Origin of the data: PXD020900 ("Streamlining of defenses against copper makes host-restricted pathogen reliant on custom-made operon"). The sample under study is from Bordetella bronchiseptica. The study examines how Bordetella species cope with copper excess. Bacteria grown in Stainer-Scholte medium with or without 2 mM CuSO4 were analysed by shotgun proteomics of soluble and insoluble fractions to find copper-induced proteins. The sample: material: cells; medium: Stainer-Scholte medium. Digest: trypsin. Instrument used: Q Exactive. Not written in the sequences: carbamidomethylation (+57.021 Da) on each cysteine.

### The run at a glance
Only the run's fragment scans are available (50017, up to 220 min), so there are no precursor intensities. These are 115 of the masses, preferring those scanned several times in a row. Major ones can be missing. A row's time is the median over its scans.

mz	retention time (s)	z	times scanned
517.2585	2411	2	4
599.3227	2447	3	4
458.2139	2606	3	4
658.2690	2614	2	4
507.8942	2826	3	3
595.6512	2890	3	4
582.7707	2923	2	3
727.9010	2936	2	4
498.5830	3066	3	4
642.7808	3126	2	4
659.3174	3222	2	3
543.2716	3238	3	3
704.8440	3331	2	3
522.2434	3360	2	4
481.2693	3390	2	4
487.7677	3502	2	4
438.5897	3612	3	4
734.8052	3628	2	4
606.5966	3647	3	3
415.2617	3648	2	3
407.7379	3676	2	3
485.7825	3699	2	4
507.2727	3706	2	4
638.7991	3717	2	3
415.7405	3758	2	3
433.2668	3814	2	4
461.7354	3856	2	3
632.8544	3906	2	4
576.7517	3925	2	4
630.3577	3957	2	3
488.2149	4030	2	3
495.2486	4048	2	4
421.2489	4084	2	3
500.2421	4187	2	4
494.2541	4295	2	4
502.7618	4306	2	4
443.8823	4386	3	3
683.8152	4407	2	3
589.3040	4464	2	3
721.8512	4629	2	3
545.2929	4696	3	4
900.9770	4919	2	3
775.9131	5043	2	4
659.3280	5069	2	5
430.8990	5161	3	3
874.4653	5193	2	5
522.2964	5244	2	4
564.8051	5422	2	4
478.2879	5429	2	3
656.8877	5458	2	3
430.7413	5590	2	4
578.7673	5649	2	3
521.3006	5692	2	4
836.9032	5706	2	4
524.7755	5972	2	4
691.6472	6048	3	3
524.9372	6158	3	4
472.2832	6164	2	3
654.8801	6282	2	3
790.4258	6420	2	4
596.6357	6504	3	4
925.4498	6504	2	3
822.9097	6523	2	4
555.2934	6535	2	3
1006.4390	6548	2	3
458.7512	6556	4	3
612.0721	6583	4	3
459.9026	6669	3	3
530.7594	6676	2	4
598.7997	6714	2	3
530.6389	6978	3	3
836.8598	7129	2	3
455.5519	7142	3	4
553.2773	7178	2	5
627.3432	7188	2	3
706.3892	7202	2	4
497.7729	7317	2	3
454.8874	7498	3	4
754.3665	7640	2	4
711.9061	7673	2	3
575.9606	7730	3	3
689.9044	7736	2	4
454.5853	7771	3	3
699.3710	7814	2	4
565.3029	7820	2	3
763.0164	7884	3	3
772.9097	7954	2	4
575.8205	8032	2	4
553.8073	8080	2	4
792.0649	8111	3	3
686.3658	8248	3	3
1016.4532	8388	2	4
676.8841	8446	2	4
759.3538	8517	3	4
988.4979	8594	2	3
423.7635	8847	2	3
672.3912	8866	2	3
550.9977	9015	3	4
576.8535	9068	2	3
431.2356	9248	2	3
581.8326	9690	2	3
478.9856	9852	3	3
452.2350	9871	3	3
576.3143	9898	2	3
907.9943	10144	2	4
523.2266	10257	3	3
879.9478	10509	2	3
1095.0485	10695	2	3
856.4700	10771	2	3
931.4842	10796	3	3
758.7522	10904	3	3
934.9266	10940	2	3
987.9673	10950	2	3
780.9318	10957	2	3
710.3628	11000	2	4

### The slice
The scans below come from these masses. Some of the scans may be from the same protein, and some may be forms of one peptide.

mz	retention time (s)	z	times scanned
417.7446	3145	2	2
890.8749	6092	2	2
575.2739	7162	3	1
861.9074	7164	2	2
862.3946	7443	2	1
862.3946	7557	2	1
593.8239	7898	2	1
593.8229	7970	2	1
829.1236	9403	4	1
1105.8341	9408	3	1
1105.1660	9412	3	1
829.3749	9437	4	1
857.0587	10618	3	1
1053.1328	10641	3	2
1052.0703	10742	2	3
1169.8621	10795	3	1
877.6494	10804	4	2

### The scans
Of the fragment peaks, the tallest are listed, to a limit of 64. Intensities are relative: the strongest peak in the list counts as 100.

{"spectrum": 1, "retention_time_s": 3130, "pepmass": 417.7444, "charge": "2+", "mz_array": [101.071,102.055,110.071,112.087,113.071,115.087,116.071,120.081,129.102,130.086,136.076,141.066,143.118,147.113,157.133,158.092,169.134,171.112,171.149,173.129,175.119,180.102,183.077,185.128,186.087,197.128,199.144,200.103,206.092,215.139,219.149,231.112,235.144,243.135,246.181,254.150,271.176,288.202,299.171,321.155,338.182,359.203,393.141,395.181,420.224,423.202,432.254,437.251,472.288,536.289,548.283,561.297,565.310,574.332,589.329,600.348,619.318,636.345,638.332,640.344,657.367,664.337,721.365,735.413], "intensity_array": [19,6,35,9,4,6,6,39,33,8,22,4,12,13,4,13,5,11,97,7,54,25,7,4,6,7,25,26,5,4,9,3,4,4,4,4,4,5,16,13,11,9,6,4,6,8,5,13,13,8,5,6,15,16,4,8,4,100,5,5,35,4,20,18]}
ID: VVAQVYR, confident
Protein: TonB-dependent vitamin B12 receptor (L490_4280, A0ABR4RIZ5)
Fragment annotation: y5 (636.345), a2 (171.149), y1 (175.119), internal AQ (200.103), b2 (199.144), immonium Y (136.076), immonium Q (101.071), y6 (735.413), internal VAQ (299.171), y4 (565.310), y3 (437.251), y2-NH3 (321.155), y1-NH3 (158.092), internal VA-CO (143.118), internal VA (171.112), y2 (338.182), immonium R-NH3 (112.087), y3-NH3 (420.224), y4-NH3 (548.283), y5-NH3 (619.318)

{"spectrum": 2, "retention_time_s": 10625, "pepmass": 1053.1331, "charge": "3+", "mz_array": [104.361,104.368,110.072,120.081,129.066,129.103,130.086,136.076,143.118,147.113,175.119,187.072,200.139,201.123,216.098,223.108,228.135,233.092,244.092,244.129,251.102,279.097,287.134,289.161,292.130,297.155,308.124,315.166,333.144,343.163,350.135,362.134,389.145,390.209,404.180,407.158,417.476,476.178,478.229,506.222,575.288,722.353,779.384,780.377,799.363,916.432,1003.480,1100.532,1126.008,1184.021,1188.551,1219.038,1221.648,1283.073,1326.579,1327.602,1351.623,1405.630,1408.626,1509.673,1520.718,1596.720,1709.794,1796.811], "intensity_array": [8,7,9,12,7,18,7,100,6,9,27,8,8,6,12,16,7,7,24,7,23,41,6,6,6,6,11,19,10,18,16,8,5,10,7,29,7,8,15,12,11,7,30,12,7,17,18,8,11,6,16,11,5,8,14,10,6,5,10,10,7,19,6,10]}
ID: YDAGVSGAADGFSYSLSTGYGQSHGFNATNR, confident
Protein: TonB-dependent vitamin B12 receptor (L490_4280, A0ABR4RIZ5)
Fragment annotation: immonium Y (136.076), b2 (279.097), y7 (779.384), b4 (407.158), y1 (175.119), internal DAG (244.092), a2 (251.102), y15 (1596.720), internal AGVS (315.166), y9 (1003.480), internal DAGV (343.163), y8 (916.432), b3 (350.135), y11 (1188.551), a5 (478.229), y26 2+ (1326.579), immonium F (120.081), internal QS (216.098), b5 (506.222), y5 (575.288), y23 2+ (1219.038), y21 2+ (1126.008), y14 (1509.673), y3 (390.209), y13 (1408.626), y17 (1796.811), immonium H (110.072), internal DA (187.072), y25 2+ (1283.073), internal GVS (244.129), internal AGV (228.135), y6 (722.353), internal AG (129.066), internal NAT (287.134), internal GFS (292.130), y2 (289.161), y16 (1709.794), internal SL (201.123), y12 (1351.623), b4-H2O (389.145)

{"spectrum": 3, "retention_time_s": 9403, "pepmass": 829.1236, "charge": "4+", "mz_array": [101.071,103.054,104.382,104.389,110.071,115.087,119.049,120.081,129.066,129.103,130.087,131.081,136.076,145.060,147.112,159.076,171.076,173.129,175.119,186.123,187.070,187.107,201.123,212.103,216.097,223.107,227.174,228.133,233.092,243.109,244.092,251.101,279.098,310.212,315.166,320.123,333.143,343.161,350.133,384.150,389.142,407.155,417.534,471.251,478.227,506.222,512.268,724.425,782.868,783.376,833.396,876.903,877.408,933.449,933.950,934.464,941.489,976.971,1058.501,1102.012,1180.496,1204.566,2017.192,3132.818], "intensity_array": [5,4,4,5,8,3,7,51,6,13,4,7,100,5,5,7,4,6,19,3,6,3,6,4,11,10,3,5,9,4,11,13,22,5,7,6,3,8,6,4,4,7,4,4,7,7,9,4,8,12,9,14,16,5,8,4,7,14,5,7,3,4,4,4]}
Against scan 2, the neutral mass is about 156.09 Da heavier. Recurring here: that scan's b2, b3, b4, b5 and y1.
ID: YDAGVSGAADGFSYSLSTGYGQSHGFNATNRR, probable
Protein: TonB-dependent vitamin B12 receptor (L490_4280, A0ABR4RIZ5)
Fragment annotation: immonium Y (136.076), immonium F (120.081), b2 (279.098), y1 (175.119), y16 2+ isotope (877.408), y16 2+ (876.903), y18 2+ (976.971), a2 (251.101), y14 2+ isotope (783.376), internal DAG (244.092), internal QS (216.097), y15 2+ (833.396), y14 2+ (782.868), y17 2+ isotope (933.950), immonium H (110.071), internal DAGV (343.161), y20 2+ (1102.012), b5 (506.222), internal AGVS (315.166), internal TG (159.076), a5 (478.227), b4 (407.155), internal TG-CO (131.081), internal SL-CO (173.129), internal DA (187.070), internal DGF (320.123), b3 (350.133), internal AG (129.066), internal SL (201.123), immonium Q (101.071), internal SG (145.060), internal AGV (228.133), y19 2+ (1058.501), y17 2+ (933.449), b4-H2O (389.142), internal VS (187.107), b13-H2O (1180.496)

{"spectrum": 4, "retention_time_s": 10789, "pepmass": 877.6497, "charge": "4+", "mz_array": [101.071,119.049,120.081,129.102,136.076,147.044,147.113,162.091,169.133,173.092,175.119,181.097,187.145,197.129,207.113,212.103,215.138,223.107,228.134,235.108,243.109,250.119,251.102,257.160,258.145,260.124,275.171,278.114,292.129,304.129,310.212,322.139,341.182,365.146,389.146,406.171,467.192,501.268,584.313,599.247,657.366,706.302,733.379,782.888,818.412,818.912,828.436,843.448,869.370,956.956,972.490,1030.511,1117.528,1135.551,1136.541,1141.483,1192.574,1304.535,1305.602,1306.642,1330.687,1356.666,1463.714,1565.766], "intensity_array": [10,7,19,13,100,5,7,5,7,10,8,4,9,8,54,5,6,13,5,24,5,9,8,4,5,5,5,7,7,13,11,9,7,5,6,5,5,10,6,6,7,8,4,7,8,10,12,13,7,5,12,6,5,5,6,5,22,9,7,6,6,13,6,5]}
ID: SFSYNPDKDSYYQNYATGTLGYEWRPEQK, confident
Protein: TonB-dependent vitamin B12 receptor (L490_4280, A0ABR4RIZ5)
Fragment annotation: immonium Y (136.076), a2 (207.113), b2 (235.108), y9 (1192.574), immonium F (120.081), y1-H2O (129.102), b3-H2O (304.129), y6 (843.448), internal SY-CO (223.107), y7 (972.490), immonium Q (101.071), y14 2+ isotope (818.912), y4 (501.268), internal AT (173.092), internal TL-CO (187.145), internal YN-CO (250.119), b3 (322.139), b11 (1304.535), internal SY (251.102), internal PDKDSY (706.302), internal TL-H2O (197.129), y14 2+ (818.412), internal PDK (341.182), y1 (147.113), internal YN (278.114), y5 (657.366), y13 2+ (782.888), internal YQ (292.129), internal TL (215.138), y12 (1463.714), b5 (599.247), y8 (1135.551), y16 2+ (956.956), internal TGT (260.124), y2-NH3 (258.145), y8-H2O (1117.528), b4-H2O (467.192), internal YQN (406.171), b10 (1141.483), internal NP (212.103), y2 (275.171), internal SYN (365.146), internal QN (243.109), y2-H2O (257.160)

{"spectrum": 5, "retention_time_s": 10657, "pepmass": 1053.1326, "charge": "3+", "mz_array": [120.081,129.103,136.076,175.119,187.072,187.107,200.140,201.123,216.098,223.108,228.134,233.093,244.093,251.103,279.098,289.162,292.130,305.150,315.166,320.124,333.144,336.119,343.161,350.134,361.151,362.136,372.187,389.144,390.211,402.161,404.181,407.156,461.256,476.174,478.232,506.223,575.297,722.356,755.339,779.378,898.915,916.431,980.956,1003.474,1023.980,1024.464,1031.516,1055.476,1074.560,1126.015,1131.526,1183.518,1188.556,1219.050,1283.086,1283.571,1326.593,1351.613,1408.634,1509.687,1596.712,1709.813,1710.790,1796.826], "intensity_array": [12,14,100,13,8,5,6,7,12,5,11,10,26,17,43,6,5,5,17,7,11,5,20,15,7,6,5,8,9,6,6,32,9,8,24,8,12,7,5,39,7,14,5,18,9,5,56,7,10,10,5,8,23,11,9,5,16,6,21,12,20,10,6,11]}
The same precursor as scan 2. Shared peaks include that scan's y14, y15, y16, y17, y21 2+, y23 2+, y25 2+ and y26 2+.
ID: YDAGVSGAADGFSYSLSTGYGQSHGFNATNR, confident
Protein: TonB-dependent vitamin B12 receptor (L490_4280, A0ABR4RIZ5)
Fragment annotation: immonium Y (136.076), b2 (279.098), y7 (779.378), b4 (407.156), internal DAG (244.093), a5 (478.232), y11 (1188.556), y13 (1408.634), internal DAGV (343.161), y15 (1596.712), y9 (1003.474), a2 (251.103), internal AGVS (315.166), y26 2+ (1326.593), b3 (350.134), y8 (916.431), y1 (175.119), y5 (575.297), immonium F (120.081), internal QS (216.098), y14 (1509.687), y17 (1796.826), internal AGV (228.134), y23 2+ (1219.050), y21 2+ (1126.015), y16 (1709.813), y25 2+ (1283.086), y3 (390.211), y19 2+ (1023.980), b5 (506.223), internal DA (187.072), b4-H2O (389.144), y22 2+ (1183.518), internal DGF (320.124), y17 2+ (898.915), y6 (722.356), internal SL (201.123), y2 (289.162), y12 (1351.613), y10 (1131.526), internal GFS (292.130), internal VS (187.107), y14 2+ (755.339)

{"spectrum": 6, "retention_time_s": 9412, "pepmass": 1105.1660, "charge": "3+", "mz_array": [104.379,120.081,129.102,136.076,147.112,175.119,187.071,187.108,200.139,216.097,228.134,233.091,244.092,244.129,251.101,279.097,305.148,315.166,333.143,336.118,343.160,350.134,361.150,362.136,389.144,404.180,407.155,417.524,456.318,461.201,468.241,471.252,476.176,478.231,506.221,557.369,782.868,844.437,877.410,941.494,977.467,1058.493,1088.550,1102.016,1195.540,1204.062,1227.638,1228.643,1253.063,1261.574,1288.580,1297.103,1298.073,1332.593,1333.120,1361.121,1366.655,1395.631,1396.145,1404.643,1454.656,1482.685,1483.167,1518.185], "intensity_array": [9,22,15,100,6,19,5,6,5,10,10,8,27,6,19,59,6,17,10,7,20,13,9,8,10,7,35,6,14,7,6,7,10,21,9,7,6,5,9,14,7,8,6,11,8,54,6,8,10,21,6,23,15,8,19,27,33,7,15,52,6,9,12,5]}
The same neutral mass as scan 3, at another charge and at about the same time. Shared peaks include scan 3's b2, b3, b4, b5, y1, y14 2+, y19 2+ and y20 2+.
ID: YDAGVSGAADGFSYSLSTGYGQSHGFNATNRR, probable
Protein: TonB-dependent vitamin B12 receptor (L490_4280, A0ABR4RIZ5)
Fragment annotation: immonium Y (136.076), b2 (279.097), y22 2+ (1204.062), y27 2+ (1404.643), b4 (407.155), y26 2+ (1361.121), internal DAG (244.092), y24 2+ (1297.103), immonium F (120.081), y23 2+ (1261.574), a5 (478.231), internal DAGV (343.160), y1 (175.119), a2 (251.101), internal AGVS (315.166), y27-H2O 2+ isotope (1396.145), b3 (350.134), y20 2+ (1102.016), internal AGV (228.134), y23-NH3 2+ (1253.063), b4-H2O (389.144), internal QS (216.097), y29 2+ (1482.685), b5 (506.221), y22-NH3 2+ (1195.540), y19 2+ (1058.493), y25 2+ (1332.593), y27-H2O 2+ (1395.631), internal GVS (244.129), y8 2+ (468.241), internal VS (187.108), y14 2+ (782.868), y24-NH3 2+ (1288.580), y30 2+ (1518.185), internal DA (187.071)

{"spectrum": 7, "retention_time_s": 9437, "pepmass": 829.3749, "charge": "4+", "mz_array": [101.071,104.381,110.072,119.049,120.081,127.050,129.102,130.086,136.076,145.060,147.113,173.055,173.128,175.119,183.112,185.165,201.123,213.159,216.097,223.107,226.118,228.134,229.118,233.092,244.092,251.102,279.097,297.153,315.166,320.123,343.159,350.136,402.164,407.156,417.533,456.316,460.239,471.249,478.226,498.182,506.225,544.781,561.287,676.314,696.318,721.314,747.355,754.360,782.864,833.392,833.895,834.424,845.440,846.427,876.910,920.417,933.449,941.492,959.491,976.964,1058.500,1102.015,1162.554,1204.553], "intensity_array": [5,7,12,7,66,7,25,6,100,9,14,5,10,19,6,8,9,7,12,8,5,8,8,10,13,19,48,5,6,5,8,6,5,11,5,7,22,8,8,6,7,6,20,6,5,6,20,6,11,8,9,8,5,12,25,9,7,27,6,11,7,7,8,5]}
ID: YDAGVSGAADGFSYSLSTGYGQSHGFNATNRR with an M+1 precursor, probable
Protein: TonB-dependent vitamin B12 receptor (L490_4280, A0ABR4RIZ5)
Fragment annotation: immonium Y (136.076), immonium F (120.081), b2 (279.097), y16 2+ (876.910), y1 (175.119), a2 (251.102), internal DAG (244.092), internal QS (216.097), immonium H (110.072), b4 (407.156), y14 2+ (782.864), y18 2+ (976.964), internal SL-CO (173.128), internal SG (145.060), y15 2+ isotope (833.895), internal SL (201.123), a5 (478.226), internal AGV (228.134), internal DAGV (343.159), y15 2+ (833.392), y17 2+ (933.449), y19 2+ (1058.500), internal SG-H2O (127.050), b5 (506.225), y20 2+ (1102.015), internal AGVS (315.166), b3 (350.136), y13 2+ (754.360), internal SL-H2O (183.112), b8 (721.314), internal DGF (320.123), immonium Q (101.071), internal DG (173.055)

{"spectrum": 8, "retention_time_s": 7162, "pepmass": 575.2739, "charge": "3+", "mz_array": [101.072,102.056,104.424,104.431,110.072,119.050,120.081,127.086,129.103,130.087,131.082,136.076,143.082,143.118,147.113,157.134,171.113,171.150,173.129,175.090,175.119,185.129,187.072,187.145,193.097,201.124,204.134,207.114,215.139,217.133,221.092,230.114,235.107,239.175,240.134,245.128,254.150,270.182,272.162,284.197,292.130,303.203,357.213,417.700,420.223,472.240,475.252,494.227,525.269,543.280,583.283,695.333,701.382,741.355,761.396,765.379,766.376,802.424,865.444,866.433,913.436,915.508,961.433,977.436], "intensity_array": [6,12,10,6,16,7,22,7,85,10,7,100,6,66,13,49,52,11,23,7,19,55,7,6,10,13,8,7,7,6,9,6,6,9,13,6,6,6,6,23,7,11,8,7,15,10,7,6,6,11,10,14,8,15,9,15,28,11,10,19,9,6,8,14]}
ID: ALSAYANAGYGTYGTSR with an M+1 precursor, probable
Protein: TonB-dependent vitamin B12 receptor (L490_4280, A0ABR4RIZ5)
Fragment annotation: immonium Y (136.076), b2 (185.129), a2 (157.134), y1 (175.119), y4 (420.223), y7 (741.355), y5 (583.283), y9 (961.433), internal AGY (292.130), y2-NH3 (245.128), b3-H2O (254.150), b3 (272.162)

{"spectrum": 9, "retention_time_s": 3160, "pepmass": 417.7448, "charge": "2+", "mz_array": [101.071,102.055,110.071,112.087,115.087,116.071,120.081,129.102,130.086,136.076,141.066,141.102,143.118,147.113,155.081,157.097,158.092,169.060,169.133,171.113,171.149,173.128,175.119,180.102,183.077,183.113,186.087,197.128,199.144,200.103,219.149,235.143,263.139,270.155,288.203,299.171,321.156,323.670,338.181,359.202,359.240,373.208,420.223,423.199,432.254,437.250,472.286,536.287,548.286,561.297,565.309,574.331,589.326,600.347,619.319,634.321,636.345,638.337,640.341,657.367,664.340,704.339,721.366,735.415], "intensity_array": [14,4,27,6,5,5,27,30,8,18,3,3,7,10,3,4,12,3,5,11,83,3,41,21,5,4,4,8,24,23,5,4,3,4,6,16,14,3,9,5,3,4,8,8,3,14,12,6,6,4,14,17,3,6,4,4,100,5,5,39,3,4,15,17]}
The same precursor as scan 1. Recurring here: scan 1's b2, y1, y2, y3, y4, y5 and y6.
ID: VVAQVYR, confident
Protein: TonB-dependent vitamin B12 receptor (L490_4280, A0ABR4RIZ5)
Fragment annotation: y5 (636.345), a2 (171.149), y1 (175.119), b2 (199.144), internal AQ (200.103), immonium Y (136.076), y6 (735.415), internal VAQ (299.171), y2-NH3 (321.156), y3 (437.250), y4 (565.309), immonium Q (101.071), y1-NH3 (158.092), internal VA (171.113), y2 (338.181), y3-NH3 (420.223), internal VA-CO (143.118), immonium R-NH3 (112.087), y4-NH3 (548.286), y5-NH3 (619.319), internal VY-CO (235.143), internal VY (263.139)

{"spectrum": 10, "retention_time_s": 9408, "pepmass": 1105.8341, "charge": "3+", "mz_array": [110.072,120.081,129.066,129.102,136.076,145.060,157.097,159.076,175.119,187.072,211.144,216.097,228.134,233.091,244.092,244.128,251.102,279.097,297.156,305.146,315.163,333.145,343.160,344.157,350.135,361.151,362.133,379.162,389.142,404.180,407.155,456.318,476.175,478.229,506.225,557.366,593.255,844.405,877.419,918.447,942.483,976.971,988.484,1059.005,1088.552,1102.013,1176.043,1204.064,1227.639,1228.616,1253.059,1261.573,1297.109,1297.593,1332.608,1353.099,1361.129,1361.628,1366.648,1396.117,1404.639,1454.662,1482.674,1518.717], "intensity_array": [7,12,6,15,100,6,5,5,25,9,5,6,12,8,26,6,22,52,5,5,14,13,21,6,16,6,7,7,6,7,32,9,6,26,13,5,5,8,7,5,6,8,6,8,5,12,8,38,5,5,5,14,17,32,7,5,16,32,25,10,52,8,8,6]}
ID: YDAGVSGAADGFSYSLSTGYGQSHGFNATNRR with an M+2 precursor, probable
Protein: TonB-dependent vitamin B12 receptor (L490_4280, A0ABR4RIZ5)
Fragment annotation: immonium Y (136.076), b2 (279.097), y27 2+ (1404.639), y22 2+ (1204.064), y26 2+ isotope (1361.628), b4 (407.155), internal DAG (244.092), a5 (478.229), y1 (175.119), a2 (251.102), internal DAGV (343.160), y24 2+ (1297.109), y26 2+ (1361.129), b3 (350.135), internal GV-CO (129.102), internal AGVS (315.163), y23 2+ (1261.573), b5 (506.225), y20 2+ (1102.013), internal AGV (228.134), immonium F (120.081), y27-NH3 2+ (1396.117), internal DA (187.072), y29 2+ (1482.674), y18 2+ (976.971), a4 (379.162), y25 2+ (1332.608), immonium H (110.072), internal SG (145.060), internal GVS (244.128), internal QS (216.097), internal AG (129.066), b4-H2O (389.142), internal TG (159.076), y8-NH3 (918.447), b6 (593.255), internal GV (157.097), y23-NH3 2+ (1253.059)

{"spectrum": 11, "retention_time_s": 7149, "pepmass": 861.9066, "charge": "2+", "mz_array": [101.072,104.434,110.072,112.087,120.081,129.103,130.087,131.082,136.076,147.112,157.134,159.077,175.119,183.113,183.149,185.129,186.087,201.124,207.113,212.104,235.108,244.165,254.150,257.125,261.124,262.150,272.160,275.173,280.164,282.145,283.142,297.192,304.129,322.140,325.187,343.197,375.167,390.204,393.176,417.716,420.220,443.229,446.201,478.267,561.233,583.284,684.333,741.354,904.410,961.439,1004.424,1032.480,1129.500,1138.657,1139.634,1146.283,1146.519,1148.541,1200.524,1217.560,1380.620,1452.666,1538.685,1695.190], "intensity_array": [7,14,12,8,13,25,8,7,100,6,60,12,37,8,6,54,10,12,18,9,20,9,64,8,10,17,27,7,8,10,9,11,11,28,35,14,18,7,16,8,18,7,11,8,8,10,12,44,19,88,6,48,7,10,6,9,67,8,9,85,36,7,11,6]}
ID: ALSAYANAGYGTYGTSR, confident
Protein: TonB-dependent vitamin B12 receptor (L490_4280, A0ABR4RIZ5)
Fragment annotation: immonium Y (136.076), y9 (961.439), y12 (1217.560), y11 (1146.519), b3-H2O (254.150), a2 (157.134), b2 (185.129), y10 (1032.480), y7 (741.354), y1 (175.119), y13 (1380.620), b4-H2O (325.187), internal SAY (322.140), b3 (272.160), internal AY (235.108), y8 (904.410), y4 (420.220), internal AY-CO (207.113), y2 (262.150), internal SAYA (393.176), b4 (343.197), y6 (684.333), internal LS (201.124), internal SA (159.077), internal SAY-H2O (304.129), y15 (1538.685), internal AN (186.087), y5 (583.284), y12-NH3 (1200.524), a3 (244.165), internal ANA (257.125), internal LS-H2O (183.113), immonium R-NH3 (112.087), internal SA-CO (131.082), y11-NH3 (1129.500)

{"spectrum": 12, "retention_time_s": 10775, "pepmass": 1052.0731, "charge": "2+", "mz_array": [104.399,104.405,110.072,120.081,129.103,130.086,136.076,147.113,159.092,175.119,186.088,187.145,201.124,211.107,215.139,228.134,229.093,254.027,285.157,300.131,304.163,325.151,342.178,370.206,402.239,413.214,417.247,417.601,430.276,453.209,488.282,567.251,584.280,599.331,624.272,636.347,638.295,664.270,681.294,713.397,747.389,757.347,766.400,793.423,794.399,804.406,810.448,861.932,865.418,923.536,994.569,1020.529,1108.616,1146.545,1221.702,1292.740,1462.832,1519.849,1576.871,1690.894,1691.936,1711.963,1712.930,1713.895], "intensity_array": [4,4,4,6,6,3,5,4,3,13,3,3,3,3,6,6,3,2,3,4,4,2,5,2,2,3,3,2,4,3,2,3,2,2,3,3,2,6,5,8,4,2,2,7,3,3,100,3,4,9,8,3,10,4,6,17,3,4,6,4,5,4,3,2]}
ID: INNANGGGIALNALPPQAIER, confident
Protein: TonB-dependent vitamin B12 receptor (L490_4280, A0ABR4RIZ5)
Fragment annotation: y7 (810.448), y12 (1292.740), y1 (175.119), y10 (1108.616), y8 (923.536), y9 (994.569), y6 (713.397), y7-NH3 (793.423), b2 (228.134), y11 (1221.702), y16 (1576.871), b3 (342.178), b8-NH3 (681.294), y2 (304.163), internal NNA (300.131), b10-NH3 (865.418), y15 (1519.849), b6-NH3 (567.251), y14 (1462.832), internal NA (186.088), internal NN (229.093), b4 (413.214), internal GGGI (285.157), b7-NH3 (624.272), b2-NH3 (211.107), y3 (417.247), y4 (488.282), b3-NH3 (325.151), b6 (584.280)

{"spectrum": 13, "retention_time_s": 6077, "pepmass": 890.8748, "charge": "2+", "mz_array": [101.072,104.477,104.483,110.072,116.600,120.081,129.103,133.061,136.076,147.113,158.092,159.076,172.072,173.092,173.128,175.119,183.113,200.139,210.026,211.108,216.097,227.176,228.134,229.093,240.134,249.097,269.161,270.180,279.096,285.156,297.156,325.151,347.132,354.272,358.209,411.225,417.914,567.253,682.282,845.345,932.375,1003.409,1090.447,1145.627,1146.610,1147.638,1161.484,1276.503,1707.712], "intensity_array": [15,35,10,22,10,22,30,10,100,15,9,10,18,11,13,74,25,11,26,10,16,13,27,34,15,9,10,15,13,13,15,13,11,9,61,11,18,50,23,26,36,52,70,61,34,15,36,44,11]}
ID: INGGYDASASYDYNDR, confident
Protein: TonB-dependent vitamin B12 receptor (L490_4280, A0ABR4RIZ5)
Fragment annotation: immonium Y (136.076), y1 (175.119), y9 (1090.447), y8 (1003.409), y4 (567.253), y11 (1276.503), y7 (932.375), y10 (1161.484), internal NGG (229.093), b2 (228.134), y6 (845.345), y5 (682.282), internal NG (172.072), internal YD (279.096), b4-NH3 (325.151), b3 (285.156), a2 (200.139), internal AS (159.076), b2-NH3 (211.108), y1-NH3 (158.092)

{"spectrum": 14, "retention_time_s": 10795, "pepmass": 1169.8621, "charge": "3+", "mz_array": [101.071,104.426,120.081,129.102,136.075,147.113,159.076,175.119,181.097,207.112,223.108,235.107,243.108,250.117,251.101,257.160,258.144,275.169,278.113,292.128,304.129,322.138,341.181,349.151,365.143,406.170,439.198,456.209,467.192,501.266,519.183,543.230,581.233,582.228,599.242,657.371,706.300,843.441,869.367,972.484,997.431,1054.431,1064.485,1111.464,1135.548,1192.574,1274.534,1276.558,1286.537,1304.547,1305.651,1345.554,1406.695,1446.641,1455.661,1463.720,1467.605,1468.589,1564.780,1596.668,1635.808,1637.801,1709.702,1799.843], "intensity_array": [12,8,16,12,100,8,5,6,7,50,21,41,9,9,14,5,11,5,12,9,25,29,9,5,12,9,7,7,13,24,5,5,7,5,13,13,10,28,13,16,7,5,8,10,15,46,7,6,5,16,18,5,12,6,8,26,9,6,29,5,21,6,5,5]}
The same neutral mass as scan 4, at another charge and at about the same time. The peaks in common include scan 4's y2, y4, y5, y6, y7, y8, y9 and y12.
ID: SFSYNPDKDSYYQNYATGTLGYEWRPEQK, confident
Protein: TonB-dependent vitamin B12 receptor (L490_4280, A0ABR4RIZ5)
Fragment annotation: immonium Y (136.075), a2 (207.112), y9 (1192.574), b2 (235.107), b3 (322.138), y13 (1564.780), y6 (843.441), y12 (1463.720), b3-H2O (304.129), y4 (501.266), internal SY-CO (223.108), y14 (1635.808), y10 (1305.651), y7 (972.484), b11 (1304.547), immonium F (120.081), y8 (1135.548), internal SY (251.101), b4-H2O (467.192), b5 (599.242), y5 (657.371), internal SYN (365.143), immonium Q (101.071), y11 (1406.695), y1-H2O (129.102), internal YN (278.113), y2-NH3 (258.144), internal PDKDSY (706.300), internal QN (243.108), internal YQN (406.170), internal YQ (292.128), b12 (1467.605), internal YN-CO (250.117), internal PDK (341.181), y1 (147.113), internal PDKD (456.209), b5-H2O (581.233), y21-NH3 2+ (1276.558), y24-NH3 2+ (1446.641), y2 (275.169), b9 (1054.431), internal TG (159.076), b14 (1709.702), b11-H2O (1286.537), internal NYA (349.151), y2-H2O (257.160)

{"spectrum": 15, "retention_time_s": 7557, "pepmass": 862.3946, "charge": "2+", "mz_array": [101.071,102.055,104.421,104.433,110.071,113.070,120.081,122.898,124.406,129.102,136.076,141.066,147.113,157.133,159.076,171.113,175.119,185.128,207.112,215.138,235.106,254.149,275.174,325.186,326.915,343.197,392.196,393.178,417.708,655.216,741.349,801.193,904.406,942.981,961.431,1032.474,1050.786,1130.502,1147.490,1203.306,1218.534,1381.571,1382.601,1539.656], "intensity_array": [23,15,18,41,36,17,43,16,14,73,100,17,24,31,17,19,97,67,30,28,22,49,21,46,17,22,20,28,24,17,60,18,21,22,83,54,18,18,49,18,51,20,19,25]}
Compared with scan 11, the neutral mass is about 0.98 Da heavier. The peaks in common include scan 11's b2, b4, y1, y7, y8, y9 and y10. Moved by the same mass: scan 11's y11 to 1147.490, y12 to 1218.534, y15 to 1539.656.
ID: ALSAYAN(+0.98)AGYGTYGTSR, confident
Protein: TonB-dependent vitamin B12 receptor (L490_4280, A0ABR4RIZ5)
Fragment annotation: immonium Y (136.076), y1 (175.119), y9 (961.431), b2 (185.128), y7 (741.349), y10 (1032.474), y12 (1218.534), y11 (1147.490), b3-H2O (254.149), b4-H2O (325.186), a2 (157.133), internal AY-CO (207.112), internal SAYA (393.178), y15 (1539.656), b4 (343.197), internal AY (235.106), y8 (904.406), internal SA (159.076), internal SA-H2O (141.066)

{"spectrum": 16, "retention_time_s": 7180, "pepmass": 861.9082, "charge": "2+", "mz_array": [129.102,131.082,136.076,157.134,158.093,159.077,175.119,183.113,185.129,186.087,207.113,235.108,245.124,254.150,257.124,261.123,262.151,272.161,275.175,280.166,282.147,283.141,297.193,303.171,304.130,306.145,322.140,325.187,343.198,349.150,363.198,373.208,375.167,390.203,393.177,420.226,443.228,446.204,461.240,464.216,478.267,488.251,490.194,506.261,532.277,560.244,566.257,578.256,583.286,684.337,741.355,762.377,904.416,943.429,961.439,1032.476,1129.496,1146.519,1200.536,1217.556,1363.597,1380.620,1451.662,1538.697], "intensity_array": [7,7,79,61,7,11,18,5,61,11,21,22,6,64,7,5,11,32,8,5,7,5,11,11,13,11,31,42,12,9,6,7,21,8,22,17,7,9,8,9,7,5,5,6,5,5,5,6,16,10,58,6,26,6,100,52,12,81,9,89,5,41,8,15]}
The same precursor as scan 11. Recurring here: scan 11's y7, y8, y9, y10, y11, y12, y13 and y15.
ID: ALSAYANAGYGTYGTSR, confident
Protein: TonB-dependent vitamin B12 receptor (L490_4280, A0ABR4RIZ5)
Fragment annotation: y9 (961.439), y12 (1217.556), y11 (1146.519), immonium Y (136.076), b3-H2O (254.150), b2 (185.129), a2 (157.134), y7 (741.355), y10 (1032.476), b4-H2O (325.187), y13 (1380.620), b3 (272.161), internal SAY (322.140), y8 (904.416), internal AY (235.108), internal SAYA (393.177), internal AY-CO (207.113), y1 (175.119), y5 (583.286), y15 (1538.697), internal SAY-H2O (304.130), y11-NH3 (1129.496), b4 (343.198), internal SA (159.077), y2 (262.151), internal AYA (306.145), internal AN (186.087), y6 (684.337), y12-NH3 (1200.536), internal YAN (349.150), y14 (1451.662), y1-NH3 (158.093), internal SA-CO (131.082), a5 (478.267), internal ANA (257.124), b5 (506.261), y9-H2O (943.429), y3 (363.198), y2-NH3 (245.124), b8 (762.377), y5-NH3 (566.257), b5-H2O (488.251), y13-NH3 (1363.597)

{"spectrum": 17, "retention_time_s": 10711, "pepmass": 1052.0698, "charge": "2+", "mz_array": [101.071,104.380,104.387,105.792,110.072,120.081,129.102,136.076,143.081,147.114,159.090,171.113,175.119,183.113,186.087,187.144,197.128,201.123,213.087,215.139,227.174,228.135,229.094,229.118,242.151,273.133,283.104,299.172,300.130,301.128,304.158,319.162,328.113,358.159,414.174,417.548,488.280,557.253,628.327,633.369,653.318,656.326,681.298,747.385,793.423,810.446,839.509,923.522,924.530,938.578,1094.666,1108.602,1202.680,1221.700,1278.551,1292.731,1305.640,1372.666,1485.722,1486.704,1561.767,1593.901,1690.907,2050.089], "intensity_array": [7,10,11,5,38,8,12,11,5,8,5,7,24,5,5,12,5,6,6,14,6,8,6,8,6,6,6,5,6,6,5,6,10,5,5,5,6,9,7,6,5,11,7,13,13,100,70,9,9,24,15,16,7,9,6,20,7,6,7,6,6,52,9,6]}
Same precursor as scan 12. The peaks in common include scan 12's y1, y2, y4, y7, y8, y10, y11 and y12.
ID: INNANGGGIALNALPPQAIER, confident
Protein: TonB-dependent vitamin B12 receptor (L490_4280, A0ABR4RIZ5)
Fragment annotation: y7 (810.446), y1 (175.119), y12 (1292.731), y10 (1108.602), y7-NH3 (793.423), y8 isotope (924.530), y8 (923.522), y17 (1690.907), y11 (1221.700), b2 (228.135), immonium Q (101.071), b8-NH3 (681.298), internal GIA (242.151), y4 (488.280), internal NGG (229.094), internal NNA (300.130), internal NNAN (414.174), internal ALN (299.172), y2 (304.158)

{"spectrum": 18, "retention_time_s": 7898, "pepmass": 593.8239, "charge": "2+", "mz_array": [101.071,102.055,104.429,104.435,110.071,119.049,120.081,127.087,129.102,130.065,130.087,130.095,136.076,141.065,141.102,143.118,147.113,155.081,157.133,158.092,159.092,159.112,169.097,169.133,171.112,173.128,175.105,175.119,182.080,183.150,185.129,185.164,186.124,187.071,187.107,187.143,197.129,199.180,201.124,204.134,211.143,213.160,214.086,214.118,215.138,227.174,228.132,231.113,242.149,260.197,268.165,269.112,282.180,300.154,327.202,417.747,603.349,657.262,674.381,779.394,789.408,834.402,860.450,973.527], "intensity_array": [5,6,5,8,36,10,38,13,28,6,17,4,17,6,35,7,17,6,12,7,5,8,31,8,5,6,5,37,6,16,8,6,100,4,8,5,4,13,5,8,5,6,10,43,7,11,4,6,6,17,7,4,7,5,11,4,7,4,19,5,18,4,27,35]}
ID: NVLADASVIER, confident
Protein: TonB-dependent vitamin B12 receptor (L490_4280, A0ABR4RIZ5)
Fragment annotation: a2 (186.124), b2 (214.118), y1 (175.119), y9 (973.527), y8 (860.450), y6 (674.381), y7 (789.408), b3 (327.202), y5 (603.349), y1-NH3 (158.092), immonium E (102.055), internal LAD (300.154)

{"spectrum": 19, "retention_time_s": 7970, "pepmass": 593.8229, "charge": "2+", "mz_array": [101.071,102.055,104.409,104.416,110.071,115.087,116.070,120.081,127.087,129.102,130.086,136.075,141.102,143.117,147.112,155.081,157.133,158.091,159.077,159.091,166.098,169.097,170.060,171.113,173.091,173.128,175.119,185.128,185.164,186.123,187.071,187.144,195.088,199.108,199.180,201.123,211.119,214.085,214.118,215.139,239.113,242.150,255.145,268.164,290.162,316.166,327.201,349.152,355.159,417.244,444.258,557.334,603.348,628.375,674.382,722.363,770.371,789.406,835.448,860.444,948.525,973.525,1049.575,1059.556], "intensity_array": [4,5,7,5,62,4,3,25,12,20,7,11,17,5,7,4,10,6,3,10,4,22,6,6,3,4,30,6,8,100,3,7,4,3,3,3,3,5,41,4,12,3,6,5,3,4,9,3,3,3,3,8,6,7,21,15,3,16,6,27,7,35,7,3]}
The same precursor as scan 18. The peaks in common include that scan's b2, b3, y1, y5, y6, y7, y8 and y9.
ID: NVLADASVIER, confident
Protein: TonB-dependent vitamin B12 receptor (L490_4280, A0ABR4RIZ5)
Fragment annotation: a2 (186.123), b2 (214.118), y9 (973.525), y1 (175.119), y8 (860.444), y6 (674.382), y7 (789.406), internal LA-CO (157.133), b3 (327.201), y5 (603.348), internal LA (185.128), y1-NH3 (158.091), immonium E (102.055), y3 (417.244), internal AD (187.071), internal AS (159.077)

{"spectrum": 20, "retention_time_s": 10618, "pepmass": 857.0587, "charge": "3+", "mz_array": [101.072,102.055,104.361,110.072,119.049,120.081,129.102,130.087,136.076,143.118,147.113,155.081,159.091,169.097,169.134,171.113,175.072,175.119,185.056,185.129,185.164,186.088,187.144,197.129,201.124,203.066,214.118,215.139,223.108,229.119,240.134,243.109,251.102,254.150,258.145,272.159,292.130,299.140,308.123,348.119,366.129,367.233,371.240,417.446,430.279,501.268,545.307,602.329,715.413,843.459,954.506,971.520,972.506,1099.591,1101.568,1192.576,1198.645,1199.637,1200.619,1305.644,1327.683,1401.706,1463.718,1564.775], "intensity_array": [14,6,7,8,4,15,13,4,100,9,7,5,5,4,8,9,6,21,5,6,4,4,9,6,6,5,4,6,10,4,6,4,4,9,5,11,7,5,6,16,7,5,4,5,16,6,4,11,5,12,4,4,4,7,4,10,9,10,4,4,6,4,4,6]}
Relative to scan 14, this peptide measures about 938.41 Da lighter. The peaks in common include scan 14's y1, y4, y9, y12 and y13. Moved by the same mass: that scan's b11 to 366.129 (b3 here).
ID: DSYYQNYATGTLGYEWRPEQK, confident
Protein: TonB-dependent vitamin B12 receptor (L490_4280, A0ABR4RIZ5)
Fragment annotation: immonium Y (136.076), b3-H2O (348.119), immonium Q (101.072), y1-H2O (129.102), y9 (1192.576), b3 (366.129), y1 (147.113), y13 (1564.775), immonium E (102.055), y4 (501.268), a2 (175.072), immonium W (159.091), b2-H2O (185.056), y2-NH3 (258.145), b2 (203.066), y12 (1463.718), y1-NH3 (130.087)
Likely also present: GLTLEVQQQLGDGVVR (2+, m/z 856.47): b2 (171.113), y1 (175.119), b3 (272.159), y4 (430.279), y5 (545.307), y6 (602.329), y7 (715.413), y9 (971.520), y10 (1099.591)

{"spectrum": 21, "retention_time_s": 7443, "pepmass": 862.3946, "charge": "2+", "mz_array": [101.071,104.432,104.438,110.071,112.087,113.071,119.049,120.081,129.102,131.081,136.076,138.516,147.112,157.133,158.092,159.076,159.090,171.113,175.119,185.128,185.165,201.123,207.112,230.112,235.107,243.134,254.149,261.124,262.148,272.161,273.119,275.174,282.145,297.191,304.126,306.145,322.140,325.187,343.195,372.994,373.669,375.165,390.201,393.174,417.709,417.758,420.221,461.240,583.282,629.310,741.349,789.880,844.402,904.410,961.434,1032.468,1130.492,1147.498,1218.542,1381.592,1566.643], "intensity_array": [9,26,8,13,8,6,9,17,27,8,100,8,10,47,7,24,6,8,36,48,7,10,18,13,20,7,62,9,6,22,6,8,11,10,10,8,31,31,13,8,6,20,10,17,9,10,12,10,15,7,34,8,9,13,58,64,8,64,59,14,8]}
The same precursor as scan 15, but 2 min earlier. Recurring here: scan 15's b4, y1, y7, y8, y9, y10, y11 and y12.
ID: ALSAYAN(+0.98)AGYGTYGTSR, confident
Protein: TonB-dependent vitamin B12 receptor (L490_4280, A0ABR4RIZ5)
Fragment annotation: immonium Y (136.076), y11 (1147.498), y10 (1032.468), b3-H2O (254.149), y12 (1218.542), y9 (961.434), b2 (185.128), a2 (157.133), y1 (175.119), y7 (741.349), b4-H2O (325.187), internal SAY (322.140), internal SA (159.076), b3 (272.161), internal AY (235.107), internal AY-CO (207.112), internal SAYA (393.174), y5 (583.282), y13 (1381.592), y8 (904.410), b4 (343.195), y4 (420.221), internal SAY-H2O (304.126), internal LS (201.123), immonium R-NH3 (112.087), internal AYA (306.145), internal SA-CO (131.081), y11-NH3 (1130.492), y1-NH3 (158.092), y2 (262.148)

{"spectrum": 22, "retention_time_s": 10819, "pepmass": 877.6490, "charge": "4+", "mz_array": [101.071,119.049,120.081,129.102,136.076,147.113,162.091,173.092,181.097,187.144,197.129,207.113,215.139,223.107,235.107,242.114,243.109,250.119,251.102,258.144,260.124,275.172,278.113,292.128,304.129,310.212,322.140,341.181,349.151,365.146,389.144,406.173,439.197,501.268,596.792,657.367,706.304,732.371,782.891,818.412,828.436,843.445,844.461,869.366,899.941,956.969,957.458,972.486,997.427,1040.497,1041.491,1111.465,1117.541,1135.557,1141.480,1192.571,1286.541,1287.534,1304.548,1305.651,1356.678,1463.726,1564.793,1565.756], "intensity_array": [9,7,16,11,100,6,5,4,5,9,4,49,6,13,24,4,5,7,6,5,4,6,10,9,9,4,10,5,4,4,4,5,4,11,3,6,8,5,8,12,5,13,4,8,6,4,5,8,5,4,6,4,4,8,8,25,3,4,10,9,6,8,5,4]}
Same neutral mass as scan 14, at another charge and at about the same time. The peaks in common include scan 14's y5, y6, y7, y8, y9, y10, y12 and y13.
ID: SFSYNPDKDSYYQNYATGTLGYEWRPEQK, confident
Protein: TonB-dependent vitamin B12 receptor (L490_4280, A0ABR4RIZ5)
Fragment annotation: immonium Y (136.076), a2 (207.113), y9 (1192.571), b2 (235.107), immonium F (120.081), internal SY-CO (223.107), y6 (843.445), y14 2+ (818.412), y1-H2O (129.102), y4 (501.268), b3 (322.140), b11 (1304.548), internal YN (278.113), b3-H2O (304.129), internal TL-CO (187.144), y10 (1305.651), internal YQ (292.128), immonium Q (101.071), y7 (972.486), y8 (1135.557), internal PDKDSY (706.304), y12 (1463.726), y13 2+ (782.891), b10 (1141.480), internal YN-CO (250.119), internal TL (215.139), y2 (275.172), y5 (657.367), y1 (147.113), internal SY (251.102), y15 2+ (899.941), y13 (1564.793), y2-NH3 (258.144), y12 2+ (732.371), internal YQN (406.173), internal PDK (341.181), internal QN (243.109), y16 2+ (956.969), internal TGT (260.124), b11-NH3 (1287.534), internal AT (173.092), internal TL-H2O (197.129), internal TGT-H2O (242.114), internal NYA (349.151), y8-H2O (1117.541), internal SYN (365.146), y9 2+ (596.792), b11-H2O (1286.541)

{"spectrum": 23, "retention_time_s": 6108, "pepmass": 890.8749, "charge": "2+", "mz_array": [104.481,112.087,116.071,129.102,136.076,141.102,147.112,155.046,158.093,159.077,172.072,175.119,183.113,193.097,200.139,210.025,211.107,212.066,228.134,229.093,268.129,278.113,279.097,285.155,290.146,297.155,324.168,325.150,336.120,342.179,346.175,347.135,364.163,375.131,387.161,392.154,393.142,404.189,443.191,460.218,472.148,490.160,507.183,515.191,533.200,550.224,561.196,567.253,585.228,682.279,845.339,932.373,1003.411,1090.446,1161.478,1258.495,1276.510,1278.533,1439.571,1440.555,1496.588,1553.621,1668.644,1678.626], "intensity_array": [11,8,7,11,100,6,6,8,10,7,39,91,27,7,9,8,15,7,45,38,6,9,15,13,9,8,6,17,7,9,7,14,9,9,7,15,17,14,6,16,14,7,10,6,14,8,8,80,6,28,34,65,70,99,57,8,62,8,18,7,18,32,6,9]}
The same precursor as scan 13. Shared peaks include that scan's y4, y5, y6, y7, y8, y9, y10 and y11.
ID: INGGYDASASYDYNDR, confident
Protein: TonB-dependent vitamin B12 receptor (L490_4280, A0ABR4RIZ5)
Fragment annotation: immonium Y (136.076), y9 (1090.446), y1 (175.119), y4 (567.253), y8 (1003.411), y7 (932.373), y11 (1276.510), y10 (1161.478), b2 (228.134), internal NG (172.072), internal NGG (229.093), y6 (845.339), y14 (1553.621), y5 (682.279), y12 (1439.571), y13 (1496.588), b4-NH3 (325.150), internal DYN (393.142), b2-NH3 (211.107), internal NGGY (392.154), internal YD (279.097), y3 (404.189), b3 (285.155), y1-NH3 (158.093), a2 (200.139), y2 (290.146), internal YN (278.113), b4 (342.179), immonium R-NH3 (112.087), y11-H2O (1258.495), y4-NH3 (550.224), y3-NH3 (387.161), internal GYD (336.120), internal AS (159.077), b4-H2O (324.168), b3-NH3 (268.129)

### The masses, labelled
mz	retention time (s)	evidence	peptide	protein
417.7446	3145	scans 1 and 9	VVAQVYR	TonB-dependent vitamin B12 receptor (A0ABR4RIZ5)
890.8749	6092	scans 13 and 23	INGGYDASASYDYNDR	TonB-dependent vitamin B12 receptor (A0ABR4RIZ5)
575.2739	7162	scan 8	ALSAYANAGYGTYGTSR with an M+1 precursor	TonB-dependent vitamin B12 receptor (A0ABR4RIZ5)
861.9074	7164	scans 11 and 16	ALSAYANAGYGTYGTSR	TonB-dependent vitamin B12 receptor (A0ABR4RIZ5)
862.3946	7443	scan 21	ALSAYAN(+0.98)AGYGTYGTSR	TonB-dependent vitamin B12 receptor (A0ABR4RIZ5)
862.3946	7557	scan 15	ALSAYAN(+0.98)AGYGTYGTSR	TonB-dependent vitamin B12 receptor (A0ABR4RIZ5)
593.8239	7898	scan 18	NVLADASVIER	TonB-dependent vitamin B12 receptor (A0ABR4RIZ5)
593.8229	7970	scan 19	NVLADASVIER	TonB-dependent vitamin B12 receptor (A0ABR4RIZ5)
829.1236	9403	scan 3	YDAGVSGAADGFSYSLSTGYGQSHGFNATNRR	TonB-dependent vitamin B12 receptor (A0ABR4RIZ5)
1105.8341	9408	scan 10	YDAGVSGAADGFSYSLSTGYGQSHGFNATNRR with an M+2 precursor	TonB-dependent vitamin B12 receptor (A0ABR4RIZ5)
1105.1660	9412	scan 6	YDAGVSGAADGFSYSLSTGYGQSHGFNATNRR	TonB-dependent vitamin B12 receptor (A0ABR4RIZ5)
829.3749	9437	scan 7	YDAGVSGAADGFSYSLSTGYGQSHGFNATNRR with an M+1 precursor	TonB-dependent vitamin B12 receptor (A0ABR4RIZ5)
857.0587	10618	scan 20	DSYYQNYATGTLGYEWRPEQK	TonB-dependent vitamin B12 receptor (A0ABR4RIZ5)
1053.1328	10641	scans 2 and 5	YDAGVSGAADGFSYSLSTGYGQSHGFNATNR	TonB-dependent vitamin B12 receptor (A0ABR4RIZ5)
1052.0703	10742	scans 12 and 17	INNANGGGIALNALPPQAIER	TonB-dependent vitamin B12 receptor (A0ABR4RIZ5)
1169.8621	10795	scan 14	SFSYNPDKDSYYQNYATGTLGYEWRPEQK	TonB-dependent vitamin B12 receptor (A0ABR4RIZ5)
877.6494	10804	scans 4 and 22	SFSYNPDKDSYYQNYATGTLGYEWRPEQK	TonB-dependent vitamin B12 receptor (A0ABR4RIZ5)

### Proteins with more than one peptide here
- Scans 1, 2, 3, 4, 5, 6, 7, 8, 9, 10, 11, 12, 13, 14, 15, 16, 17, 18, 19, 20, 21, 22 and 23: 9 peptides of TonB-dependent vitamin B12 receptor (L490_4280, A0ABR4RIZ5). These scans cover residues 34-44, 98-118, 150-234 and 237-252 of its 611 residues.